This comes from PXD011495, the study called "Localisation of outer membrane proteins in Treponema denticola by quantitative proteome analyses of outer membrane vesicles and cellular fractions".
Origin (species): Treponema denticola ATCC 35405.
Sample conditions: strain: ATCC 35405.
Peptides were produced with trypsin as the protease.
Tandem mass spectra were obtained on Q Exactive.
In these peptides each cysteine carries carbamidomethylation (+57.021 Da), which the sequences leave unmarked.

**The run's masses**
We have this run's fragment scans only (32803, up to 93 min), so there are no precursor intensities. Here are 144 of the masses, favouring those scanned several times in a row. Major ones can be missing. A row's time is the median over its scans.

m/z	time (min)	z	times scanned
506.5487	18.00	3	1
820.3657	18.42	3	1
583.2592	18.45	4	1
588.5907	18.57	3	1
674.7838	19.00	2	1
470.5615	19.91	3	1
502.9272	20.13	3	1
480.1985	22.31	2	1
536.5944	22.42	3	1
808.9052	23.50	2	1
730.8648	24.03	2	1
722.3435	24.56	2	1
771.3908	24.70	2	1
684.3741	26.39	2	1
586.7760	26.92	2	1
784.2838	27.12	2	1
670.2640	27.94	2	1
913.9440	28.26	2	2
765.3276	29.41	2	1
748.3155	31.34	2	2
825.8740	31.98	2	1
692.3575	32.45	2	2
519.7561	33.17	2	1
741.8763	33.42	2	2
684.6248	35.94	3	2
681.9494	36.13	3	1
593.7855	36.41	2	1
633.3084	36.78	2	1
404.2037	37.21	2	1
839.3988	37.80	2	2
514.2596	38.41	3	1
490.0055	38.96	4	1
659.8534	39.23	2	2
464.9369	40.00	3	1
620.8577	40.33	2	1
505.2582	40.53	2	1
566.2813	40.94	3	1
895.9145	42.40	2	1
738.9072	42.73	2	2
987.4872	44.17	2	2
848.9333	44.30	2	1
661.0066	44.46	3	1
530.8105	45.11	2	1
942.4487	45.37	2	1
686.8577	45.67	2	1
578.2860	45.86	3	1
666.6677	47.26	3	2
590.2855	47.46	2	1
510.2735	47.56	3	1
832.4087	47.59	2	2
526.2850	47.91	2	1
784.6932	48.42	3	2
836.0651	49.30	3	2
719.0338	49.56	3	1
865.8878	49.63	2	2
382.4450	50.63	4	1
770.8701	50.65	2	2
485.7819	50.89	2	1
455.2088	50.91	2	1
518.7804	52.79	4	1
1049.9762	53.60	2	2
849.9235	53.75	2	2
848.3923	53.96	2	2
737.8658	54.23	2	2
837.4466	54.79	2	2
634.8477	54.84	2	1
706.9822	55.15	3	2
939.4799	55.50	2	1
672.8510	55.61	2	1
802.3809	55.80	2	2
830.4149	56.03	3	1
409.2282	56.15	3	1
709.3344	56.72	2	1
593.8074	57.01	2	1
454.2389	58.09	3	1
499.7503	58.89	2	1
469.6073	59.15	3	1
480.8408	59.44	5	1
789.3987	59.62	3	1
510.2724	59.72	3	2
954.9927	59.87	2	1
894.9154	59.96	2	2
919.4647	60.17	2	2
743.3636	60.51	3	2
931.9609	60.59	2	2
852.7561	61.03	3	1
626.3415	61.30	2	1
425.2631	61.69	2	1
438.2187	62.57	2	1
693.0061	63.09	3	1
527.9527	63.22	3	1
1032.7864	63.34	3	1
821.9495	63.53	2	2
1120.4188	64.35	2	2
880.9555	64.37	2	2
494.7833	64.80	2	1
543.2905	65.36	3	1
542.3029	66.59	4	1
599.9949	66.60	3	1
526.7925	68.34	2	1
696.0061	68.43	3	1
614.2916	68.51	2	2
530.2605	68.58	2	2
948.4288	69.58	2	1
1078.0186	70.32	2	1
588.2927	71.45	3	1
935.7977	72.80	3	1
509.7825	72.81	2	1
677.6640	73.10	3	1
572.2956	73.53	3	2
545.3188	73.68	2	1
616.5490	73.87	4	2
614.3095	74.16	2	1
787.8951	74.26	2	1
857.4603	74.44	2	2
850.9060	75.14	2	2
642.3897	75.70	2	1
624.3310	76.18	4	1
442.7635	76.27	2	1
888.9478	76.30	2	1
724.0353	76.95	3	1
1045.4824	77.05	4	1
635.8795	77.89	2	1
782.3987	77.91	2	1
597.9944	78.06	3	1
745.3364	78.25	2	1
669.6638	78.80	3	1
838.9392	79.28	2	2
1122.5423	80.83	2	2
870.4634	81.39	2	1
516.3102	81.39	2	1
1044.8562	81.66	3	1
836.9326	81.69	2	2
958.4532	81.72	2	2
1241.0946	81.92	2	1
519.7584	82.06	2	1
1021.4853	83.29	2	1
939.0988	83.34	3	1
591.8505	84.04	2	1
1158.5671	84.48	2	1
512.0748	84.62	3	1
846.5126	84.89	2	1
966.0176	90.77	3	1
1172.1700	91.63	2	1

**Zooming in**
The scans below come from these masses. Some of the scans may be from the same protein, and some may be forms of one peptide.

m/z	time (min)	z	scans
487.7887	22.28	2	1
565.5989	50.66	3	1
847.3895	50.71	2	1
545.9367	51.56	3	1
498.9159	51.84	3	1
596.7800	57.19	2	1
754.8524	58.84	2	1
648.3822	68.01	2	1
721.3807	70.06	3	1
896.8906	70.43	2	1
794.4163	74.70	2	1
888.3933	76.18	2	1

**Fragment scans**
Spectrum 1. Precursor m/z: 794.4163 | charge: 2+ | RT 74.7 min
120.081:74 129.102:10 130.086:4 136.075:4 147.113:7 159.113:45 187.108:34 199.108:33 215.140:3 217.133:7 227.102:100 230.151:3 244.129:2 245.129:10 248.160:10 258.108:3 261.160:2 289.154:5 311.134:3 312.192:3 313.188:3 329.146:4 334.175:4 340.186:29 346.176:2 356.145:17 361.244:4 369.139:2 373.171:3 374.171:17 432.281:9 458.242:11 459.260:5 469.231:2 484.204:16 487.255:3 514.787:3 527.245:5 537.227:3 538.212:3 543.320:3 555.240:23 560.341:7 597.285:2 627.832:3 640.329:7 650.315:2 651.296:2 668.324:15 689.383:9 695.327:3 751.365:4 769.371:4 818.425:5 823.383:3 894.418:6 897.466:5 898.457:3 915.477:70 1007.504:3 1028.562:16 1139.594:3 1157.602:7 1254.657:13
Fragment assignments: 147.11 is y1 +K | 248.16 is y2 +T | 361.24 is y3 +L | 432.28 is y4 +A | 560.34 is y5 +Q | 689.38 is y6 +E | 818.43 is y7 +E | 915.48 is y8 +P | 458.24 is y8²⁺ | 1028.56 is y9 +L | 514.79 is y9²⁺ | 1157.60 is y10 +E | 1254.66 is y11 +P | 627.83 is y11²⁺ | 187.11 is b2 +SV | 334.18 is b3 +F | 129.10 is y1-H2O | 130.09 is y1-NH3 | 230.15 is y2-H2O | 897.47 is y8-H2O | 898.46 is y8-NH3 | 1139.59 is y10-H2O | 159.11 is a2 | 199.11 is PE-CO internal | 215.14 is LT internal | 217.13 is FP-CO internal | 227.10 is PE internal | 245.13 is FP internal | 258.11 is EQ internal | 311.13 is EQA-H2O internal | 313.19 is QAL internal | 329.15 is EQA internal | 340.19 is PEL internal | 356.15 is PEE internal | 374.17 is FPE internal | 469.23 is ELPE internal | 484.20 is PEEQ internal | 487.26 is FPEL internal | 555.24 is PEEQA internal | 668.32 is PEEQAL internal | 695.33 is PELPEE internal | 120.08 is Imm-F
Peptide: SVFPELPEEQALTK, secure, 99%

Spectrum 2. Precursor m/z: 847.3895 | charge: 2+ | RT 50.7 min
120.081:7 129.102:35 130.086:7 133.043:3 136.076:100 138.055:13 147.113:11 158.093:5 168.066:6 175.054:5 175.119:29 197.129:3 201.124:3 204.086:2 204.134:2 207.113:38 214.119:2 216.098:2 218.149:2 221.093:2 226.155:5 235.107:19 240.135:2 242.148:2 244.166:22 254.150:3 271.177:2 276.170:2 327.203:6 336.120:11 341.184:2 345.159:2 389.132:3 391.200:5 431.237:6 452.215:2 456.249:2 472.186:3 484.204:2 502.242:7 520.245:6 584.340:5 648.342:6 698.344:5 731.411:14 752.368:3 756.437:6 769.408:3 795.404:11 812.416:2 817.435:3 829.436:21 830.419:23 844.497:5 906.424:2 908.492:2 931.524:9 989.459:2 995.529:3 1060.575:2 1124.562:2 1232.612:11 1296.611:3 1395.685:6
Fragment assignments: 147.11 is y1 +K | 244.17 is y2 +P | 391.20 is y3 +M[Oxidation] | 520.25 is y4 +E | 648.34 is y5 +K | 795.40 is y6 +F | 908.49 is y7 +I | 995.53 is y8 +S | 1124.56 is y9 +E | 1296.61 is y11 +GD | 235.11 is b2 +YA | 129.10 is y1-H2O | 130.09 is y1-NH3 | 226.16 is y2-H2O | 327.20 is y3-CH4SO | 456.25 is y4-CH4SO | 502.24 is y4-H2O | 584.34 is y5-CH4SO | 731.41 is y6-CH4SO | 844.50 is y7-CH4SO | 931.52 is y8-CH4SO | 1060.58 is y9-CH4SO | 1232.61 is y11-CH4SO | 1395.69 is y12-CH4SO | 207.11 is a2 | 201.12 is SI internal | 221.09 is YG internal | 276.17 is FK internal | 336.12 is YGD internal | 389.13 is GDES internal | 120.08 is Imm-F | 136.08 is Imm-Y
Peptide: YAYGDESIFKEM[Oxidation]PK, secure, 99%

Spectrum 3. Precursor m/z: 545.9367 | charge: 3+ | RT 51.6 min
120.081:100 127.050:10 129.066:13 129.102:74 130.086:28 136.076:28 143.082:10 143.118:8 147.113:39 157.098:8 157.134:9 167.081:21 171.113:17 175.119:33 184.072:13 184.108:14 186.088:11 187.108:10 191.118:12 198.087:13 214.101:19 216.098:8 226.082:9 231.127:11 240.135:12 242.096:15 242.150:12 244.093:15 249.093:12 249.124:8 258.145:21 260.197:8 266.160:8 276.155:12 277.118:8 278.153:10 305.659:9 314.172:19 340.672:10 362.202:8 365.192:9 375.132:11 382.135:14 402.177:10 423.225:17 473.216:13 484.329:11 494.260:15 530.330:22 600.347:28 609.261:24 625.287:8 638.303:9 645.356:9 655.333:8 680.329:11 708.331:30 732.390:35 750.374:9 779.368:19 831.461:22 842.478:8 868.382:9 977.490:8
Fragment assignments: 147.11 is y1 +K | 276.16 is y2 +E | 423.23 is y3 +F | 494.26 is y4 +A | 868.38 is y7 +NEM | 266.16 is b2 +KH | 655.33 is b5 +QNF | 129.10 is y1-H2O | 130.09 is y1-NH3 | 258.15 is y2-H2O | 638.30 is b5-NH3 | 375.13 is NEM internal | 120.08 is Imm-F
Peptide: KHQNFLNEMAFEK, secure, 99%

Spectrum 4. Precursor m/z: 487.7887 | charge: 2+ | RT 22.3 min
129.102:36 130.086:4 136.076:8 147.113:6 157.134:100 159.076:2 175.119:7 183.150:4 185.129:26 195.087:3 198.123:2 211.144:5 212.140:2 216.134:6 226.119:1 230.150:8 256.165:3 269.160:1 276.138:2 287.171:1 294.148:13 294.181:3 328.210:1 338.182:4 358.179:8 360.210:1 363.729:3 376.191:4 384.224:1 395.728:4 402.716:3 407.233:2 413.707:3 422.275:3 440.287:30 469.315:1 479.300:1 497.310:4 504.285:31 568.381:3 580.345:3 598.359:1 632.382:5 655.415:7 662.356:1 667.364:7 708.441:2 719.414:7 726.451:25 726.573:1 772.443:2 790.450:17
Fragment assignments: 147.11 is y1 +K | 294.15 is y2 +M[Oxidation] | 407.23 is y3 +I | 504.29 is y4 +P | 632.38 is y5 +K | 719.41 is y6 +S | 360.21 is y6²⁺ | 790.45 is y7 +A | 395.73 is y7²⁺ | 185.13 is b2 +AI | 256.17 is b3 +A | 129.10 is y1-H2O | 130.09 is y1-NH3 | 230.15 is y2-CH4SO | 276.14 is y2-H2O | 440.29 is y4-CH4SO | 568.38 is y5-CH4SO | 655.42 is y6-CH4SO | 328.21 is y6-CH4SO²⁺ | 726.45 is y7-CH4SO | 772.44 is y7-H2O | 363.73 is y7-CH4SO²⁺ | 157.13 is a2 | 159.08 is AS internal | 183.15 is PI-CO internal | 198.12 is SK-H2O internal | 211.14 is PI internal | 216.13 is SK internal | 269.16 is ASK-H2O internal | 287.17 is ASK internal | 358.18 is PIM[Oxidation] internal | 384.22 is ASKP internal
Peptide: AIASKPIM[Oxidation]K, secure, 99%

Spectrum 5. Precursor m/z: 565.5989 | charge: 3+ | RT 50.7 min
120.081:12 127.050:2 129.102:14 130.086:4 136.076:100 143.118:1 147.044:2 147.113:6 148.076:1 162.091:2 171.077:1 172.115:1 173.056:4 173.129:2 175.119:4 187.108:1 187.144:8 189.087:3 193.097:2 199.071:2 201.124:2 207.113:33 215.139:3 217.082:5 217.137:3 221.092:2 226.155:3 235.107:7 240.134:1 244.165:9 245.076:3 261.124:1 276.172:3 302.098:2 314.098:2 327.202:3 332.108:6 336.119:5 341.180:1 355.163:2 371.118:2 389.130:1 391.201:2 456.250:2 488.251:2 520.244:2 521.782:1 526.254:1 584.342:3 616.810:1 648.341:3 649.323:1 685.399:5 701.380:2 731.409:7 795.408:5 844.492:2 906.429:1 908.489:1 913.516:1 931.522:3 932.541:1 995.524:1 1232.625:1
Fragment assignments: 147.11 is y1 +K | 244.17 is y2 +P | 391.20 is y3 +M[Oxidation] | 520.24 is y4 +E | 648.34 is y5 +K | 795.41 is y6 +F | 908.49 is y7 +I | 995.52 is y8 +S | 235.11 is b2 +YA | 129.10 is y1-H2O | 130.09 is y1-NH3 | 226.16 is y2-H2O | 327.20 is y3-CH4SO | 584.34 is y5-CH4SO | 731.41 is y6-CH4SO | 844.49 is y7-CH4SO | 931.52 is y8-CH4SO | 207.11 is a2 | 173.06 is GD internal | 173.13 is SI-CO internal | 189.09 is ES-CO internal | 193.10 is YG-CO internal | 199.07 is ES-H2O internal | 201.12 is SI internal | 217.08 is ES internal | 221.09 is YG internal | 245.08 is DE internal | 276.17 is FK internal | 302.10 is GDE internal | 314.10 is DES-H2O internal | 332.11 is DES internal | 336.12 is YGD internal | 389.13 is GDES internal | 120.08 is Imm-F | 136.08 is Imm-Y
Peptide: YAYGDESIFKEM[Oxidation]PK as its M+1 isotope, secure, 99%

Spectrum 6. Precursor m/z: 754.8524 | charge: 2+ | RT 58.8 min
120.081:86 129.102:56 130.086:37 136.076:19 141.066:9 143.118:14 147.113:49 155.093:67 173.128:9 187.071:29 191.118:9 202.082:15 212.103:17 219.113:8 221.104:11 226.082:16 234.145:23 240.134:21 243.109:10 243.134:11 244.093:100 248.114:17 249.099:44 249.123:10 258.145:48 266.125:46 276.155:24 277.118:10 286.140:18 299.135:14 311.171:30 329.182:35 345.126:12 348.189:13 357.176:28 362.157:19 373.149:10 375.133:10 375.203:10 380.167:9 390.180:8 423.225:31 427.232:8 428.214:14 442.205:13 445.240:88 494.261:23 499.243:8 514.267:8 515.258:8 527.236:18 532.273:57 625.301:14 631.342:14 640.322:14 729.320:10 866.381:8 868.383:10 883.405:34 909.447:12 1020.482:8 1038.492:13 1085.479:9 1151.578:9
Fragment assignments: 147.11 is y1 +K | 276.16 is y2 +E | 423.23 is y3 +F | 494.26 is y4 +A | 625.30 is y5 +M | 868.38 is y7 +NE | 266.13 is b2 +HQ | 380.17 is b3 +N | 527.24 is b4 +F | 640.32 is b5 +L | 883.41 is b7 +NE | 442.21 is b7²⁺ | 1085.48 is b9 +MA | 129.10 is y1-H2O | 130.09 is y1-NH3 | 258.15 is y2-H2O | 248.11 is b2-H2O | 249.10 is b2-NH3 | 362.16 is b3-H2O | 866.38 is b7-NH3 | 499.24 is a4 | 357.18 is LNE internal | 375.13 is NEM internal | 375.20 is NFL internal | 390.18 is QNF internal | 120.08 is Imm-F
Peptide: HQNFLNEMAFEK as its M+1 isotope, secure, 99%

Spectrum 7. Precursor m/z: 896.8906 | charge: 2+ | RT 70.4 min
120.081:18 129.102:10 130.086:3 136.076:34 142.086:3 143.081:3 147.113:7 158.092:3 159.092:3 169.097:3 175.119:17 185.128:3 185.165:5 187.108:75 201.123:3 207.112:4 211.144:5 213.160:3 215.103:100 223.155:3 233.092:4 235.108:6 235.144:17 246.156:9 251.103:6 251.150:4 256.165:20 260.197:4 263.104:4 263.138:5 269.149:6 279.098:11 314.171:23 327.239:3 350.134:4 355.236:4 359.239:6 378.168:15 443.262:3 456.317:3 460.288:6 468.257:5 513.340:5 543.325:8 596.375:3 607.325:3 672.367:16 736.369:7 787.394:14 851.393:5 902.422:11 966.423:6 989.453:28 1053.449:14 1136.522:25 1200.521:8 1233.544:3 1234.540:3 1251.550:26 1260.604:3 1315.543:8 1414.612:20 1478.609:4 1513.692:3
Fragment assignments: 175.12 is y1 +R | 246.16 is y2 +A | 359.24 is y3 +L | 460.29 is y4 +T | 607.33 is y5 +M[Oxidation] | 736.37 is y6 +E | 851.39 is y7 +D | 966.42 is y8 +D | 1053.45 is y9 +S | 1200.52 is y10 +F | 1315.54 is y11 +D | 1478.61 is y12 +Y | 215.10 is b2 +DV | 314.17 is b3 +V | 158.09 is y1-NH3 | 443.26 is y4-NH3 | 543.33 is y5-CH4SO | 672.37 is y6-CH4SO | 787.39 is y7-CH4SO | 902.42 is y8-CH4SO | 989.45 is y9-CH4SO | 1136.52 is y10-CH4SO | 1251.55 is y11-CH4SO | 1414.61 is y12-CH4SO | 187.11 is a2 | 185.13 is LA internal | 207.11 is FS-CO internal | 235.11 is FS internal | 235.14 is VY-CO internal | 251.10 is YD-CO internal | 263.10 is DF internal | 263.14 is VY internal | 279.10 is YD internal | 350.13 is DFS internal | 378.17 is VYD internal | 120.08 is Imm-F | 136.08 is Imm-Y
Peptide: DVVYDFSDDEM[Oxidation]TLAR as its M+1 isotope, secure, 99%

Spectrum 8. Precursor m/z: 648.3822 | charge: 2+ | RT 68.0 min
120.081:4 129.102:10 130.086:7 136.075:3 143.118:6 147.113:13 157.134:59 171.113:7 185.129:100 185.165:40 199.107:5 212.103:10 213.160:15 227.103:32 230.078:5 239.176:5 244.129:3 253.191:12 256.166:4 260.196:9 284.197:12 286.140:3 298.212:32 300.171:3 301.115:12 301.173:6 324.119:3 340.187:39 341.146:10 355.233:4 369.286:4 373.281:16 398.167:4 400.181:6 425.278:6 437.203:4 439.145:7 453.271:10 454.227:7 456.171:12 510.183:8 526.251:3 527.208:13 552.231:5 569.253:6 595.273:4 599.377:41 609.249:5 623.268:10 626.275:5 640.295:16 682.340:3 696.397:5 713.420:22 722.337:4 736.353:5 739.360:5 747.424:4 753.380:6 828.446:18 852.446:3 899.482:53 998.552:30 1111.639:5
Fragment assignments: 147.11 is y1 +K | 260.20 is y2 +L | 373.28 is y3 +L | 599.38 is y5 +PE | 713.42 is y6 +N | 828.45 is y7 +D | 899.48 is y8 +A | 998.55 is y9 +V | 1111.64 is y10 +I | 185.13 is b2 +LA | 298.21 is b3 +I | 129.10 is y1-H2O | 130.09 is y1-NH3 | 696.40 is y6-NH3 | 157.13 is a2 | 143.12 is VA-CO internal | 171.11 is VA internal | 185.17 is IV-CO internal | 199.11 is PE-CO internal | 212.10 is NP internal | 213.16 is IV internal | 227.10 is PE internal | 230.08 is DN internal | 284.20 is AIV internal | 286.14 is VAD internal | 301.12 is ADN internal | 340.19 is PEL internal | 341.15 is NPE internal | 355.23 is AIVA internal | 398.17 is ADNP internal | 400.18 is VADN internal | 453.27 is PELL internal | 454.23 is NPEL internal | 456.17 is DNPE internal
Peptide: LAIVADNPELLK, secure, 99%

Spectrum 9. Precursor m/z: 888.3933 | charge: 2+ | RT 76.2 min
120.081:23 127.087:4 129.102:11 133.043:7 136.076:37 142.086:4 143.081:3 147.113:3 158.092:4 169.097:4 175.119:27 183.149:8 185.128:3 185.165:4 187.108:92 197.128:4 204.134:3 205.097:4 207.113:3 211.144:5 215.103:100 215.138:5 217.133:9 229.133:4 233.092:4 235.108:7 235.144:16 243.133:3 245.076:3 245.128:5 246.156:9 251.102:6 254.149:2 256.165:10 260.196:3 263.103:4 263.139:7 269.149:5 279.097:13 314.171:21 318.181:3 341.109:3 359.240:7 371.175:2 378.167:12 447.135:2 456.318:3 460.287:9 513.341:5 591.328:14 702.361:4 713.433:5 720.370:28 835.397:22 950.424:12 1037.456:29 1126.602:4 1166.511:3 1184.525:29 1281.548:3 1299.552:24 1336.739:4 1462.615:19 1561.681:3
Fragment assignments: 175.12 is y1 +R | 246.16 is y2 +A | 359.24 is y3 +L | 460.29 is y4 +T | 591.33 is y5 +M | 720.37 is y6 +E | 835.40 is y7 +D | 950.42 is y8 +D | 1037.46 is y9 +S | 1184.53 is y10 +F | 1299.55 is y11 +D | 1462.62 is y12 +Y | 1561.68 is y13 +V | 215.10 is b2 +DV | 314.17 is b3 +V | 158.09 is y1-NH3 | 229.13 is y2-NH3 | 702.36 is y6-H2O | 1166.51 is y10-H2O | 1281.55 is y11-H2O | 187.11 is a2 | 185.13 is LA internal | 197.13 is TL-H2O internal | 207.11 is FS-CO internal | 215.14 is TL internal | 235.11 is FS internal | 235.14 is VY-CO internal | 245.08 is DE internal | 251.10 is YD-CO internal | 263.10 is DF internal | 263.14 is VY internal | 279.10 is YD internal | 378.17 is VYD internal | 447.14 is SDDE internal | 120.08 is Imm-F | 136.08 is Imm-Y
Peptide: DVVYDFSDDEMTLAR, secure, 99%

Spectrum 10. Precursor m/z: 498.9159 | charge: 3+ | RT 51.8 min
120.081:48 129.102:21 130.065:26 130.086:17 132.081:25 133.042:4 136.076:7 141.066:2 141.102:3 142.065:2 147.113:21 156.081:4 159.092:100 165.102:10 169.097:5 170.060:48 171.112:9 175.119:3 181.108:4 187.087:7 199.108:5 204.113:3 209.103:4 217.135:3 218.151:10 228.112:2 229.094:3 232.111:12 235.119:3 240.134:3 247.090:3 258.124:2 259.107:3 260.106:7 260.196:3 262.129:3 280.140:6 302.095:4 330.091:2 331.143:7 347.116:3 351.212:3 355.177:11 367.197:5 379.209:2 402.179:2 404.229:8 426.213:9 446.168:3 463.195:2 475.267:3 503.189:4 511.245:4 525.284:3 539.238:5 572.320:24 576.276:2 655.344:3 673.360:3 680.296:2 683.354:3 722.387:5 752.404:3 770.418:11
Fragment assignments: 147.11 is y1 +K | 218.15 is y2 +A | 404.23 is y3 +W | 475.27 is y4 +A | 572.32 is y5 +P | 673.36 is y6 +T | 770.42 is y7 +P | 525.28 is y10²⁺ +AAH | 347.12 is b2 +WC | 129.10 is y1-H2O | 130.09 is y1-NH3 | 752.40 is y7-H2O | 280.14 is AAH internal | 331.14 is CVA internal | 355.18 is PAW internal | 367.20 is PTPA internal | 379.21 is VAAH internal | 402.18 is CVAA internal | 426.21 is PAWA internal | 133.04 is Imm-C(cam) | 159.09 is Imm-W
Peptide: WCVAAHPTPAWAK, secure, 99%

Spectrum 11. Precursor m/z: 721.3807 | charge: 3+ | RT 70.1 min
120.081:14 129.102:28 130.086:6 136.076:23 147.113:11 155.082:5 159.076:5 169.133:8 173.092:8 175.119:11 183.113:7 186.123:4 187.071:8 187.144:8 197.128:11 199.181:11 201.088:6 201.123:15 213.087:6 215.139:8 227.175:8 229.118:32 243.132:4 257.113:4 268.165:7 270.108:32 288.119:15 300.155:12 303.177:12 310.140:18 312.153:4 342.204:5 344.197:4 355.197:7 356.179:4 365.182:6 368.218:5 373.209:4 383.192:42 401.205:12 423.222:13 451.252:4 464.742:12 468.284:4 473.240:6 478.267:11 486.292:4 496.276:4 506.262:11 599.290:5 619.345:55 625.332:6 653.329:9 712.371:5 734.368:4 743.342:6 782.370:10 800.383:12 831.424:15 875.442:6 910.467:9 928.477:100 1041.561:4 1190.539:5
Fragment assignments: 175.12 is y1 +R | 599.29 is y5 | 712.37 is y6 +L | 875.44 is y7 +Y | 227.18 is b2 +LL | 928.48 is b9-NH3 | 464.74 is b9-NH3²⁺ | 1041.56 is b10-NH3 | 199.18 is a2 | 270.11 is TEG-H2O internal | 288.12 is TEG internal | 342.20 is LEV internal | 401.21 is LTEG internal | 136.08 is Imm-Y
Peptide: LLYKGPGTDLEVYLTEGHR as its M+1 isotope, favoured, 75%

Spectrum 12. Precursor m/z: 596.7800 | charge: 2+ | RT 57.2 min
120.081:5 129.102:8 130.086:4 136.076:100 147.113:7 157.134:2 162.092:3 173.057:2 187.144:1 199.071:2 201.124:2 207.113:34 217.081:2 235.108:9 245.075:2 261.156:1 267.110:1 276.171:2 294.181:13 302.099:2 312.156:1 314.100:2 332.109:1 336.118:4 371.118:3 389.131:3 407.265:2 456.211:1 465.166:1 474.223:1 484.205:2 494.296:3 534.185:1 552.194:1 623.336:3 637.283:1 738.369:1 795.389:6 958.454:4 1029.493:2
Against scan 2, this peptide measures about 501.22 Da lighter. Recurring here: that scan's b2 and y1. Shifted by that mass: scan 2's y6 to 294.18 (y2 here), y7 to 407.27 (y3 here), y9 to 623.34 (y5 here), y11 to 795.39 (y7 here).
Fragment assignments: 147.11 is y1 +K | 294.18 is y2 +F | 407.27 is y3 +I | 494.30 is y4 +S | 623.34 is y5 +E | 738.37 is y6 +D | 795.39 is y7 +G | 958.45 is y8 +Y | 1029.49 is y9 +A | 235.11 is b2 +YA | 129.10 is y1-H2O | 130.09 is y1-NH3 | 276.17 is y2-H2O | 207.11 is a2 | 173.06 is GD internal | 199.07 is ES-H2O internal | 201.12 is SI internal | 217.08 is ES internal | 245.08 is DE internal | 302.10 is GDE internal | 314.10 is DES-H2O internal | 332.11 is DES internal | 336.12 is YGD internal | 389.13 is GDES internal | 120.08 is Imm-F | 136.08 is Imm-Y
Peptide: YAYGDESIFK, secure, 99%

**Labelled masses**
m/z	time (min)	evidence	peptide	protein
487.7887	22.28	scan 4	AIASKPIM[Oxidation]K	Aminopeptidase (Q73K83)
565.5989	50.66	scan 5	YAYGDESIFKEM[Oxidation]PK as its M+1 isotope	Aminopeptidase (Q73K83)
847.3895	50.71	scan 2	YAYGDESIFKEM[Oxidation]PK	Aminopeptidase (Q73K83)
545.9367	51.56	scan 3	KHQNFLNEMAFEK	Aminopeptidase (Q73K83)
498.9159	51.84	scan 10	WCVAAHPTPAWAK	Aminopeptidase (Q73K83)
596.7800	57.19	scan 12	YAYGDESIFK	Aminopeptidase (Q73K83)
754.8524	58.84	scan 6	HQNFLNEMAFEK as its M+1 isotope	Aminopeptidase (Q73K83)
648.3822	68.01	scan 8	LAIVADNPELLK	Aminopeptidase (Q73K83)
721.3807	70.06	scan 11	LLYKGPGTDLEVYLTEGHR as its M+1 isotope (uncertain)	Aminopeptidase (Q73K83), if the peptide is right
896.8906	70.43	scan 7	DVVYDFSDDEM[Oxidation]TLAR as its M+1 isotope	Aminopeptidase (Q73K83)
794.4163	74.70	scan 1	SVFPELPEEQALTK	Aminopeptidase (Q73K83)
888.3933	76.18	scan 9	DVVYDFSDDEMTLAR	Aminopeptidase (Q73K83)

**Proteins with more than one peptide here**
- Scans 1, 2, 3, 4, 5, 6, 7, 8, 9, 10 and 12: 9 peptides of Aminopeptidase (TDE_2337, Q73K83). These scans cover residues 53-81, 98-109, 124-132, 141-167 and 196-208 of its 409 residues. Scan 11 may belong here too.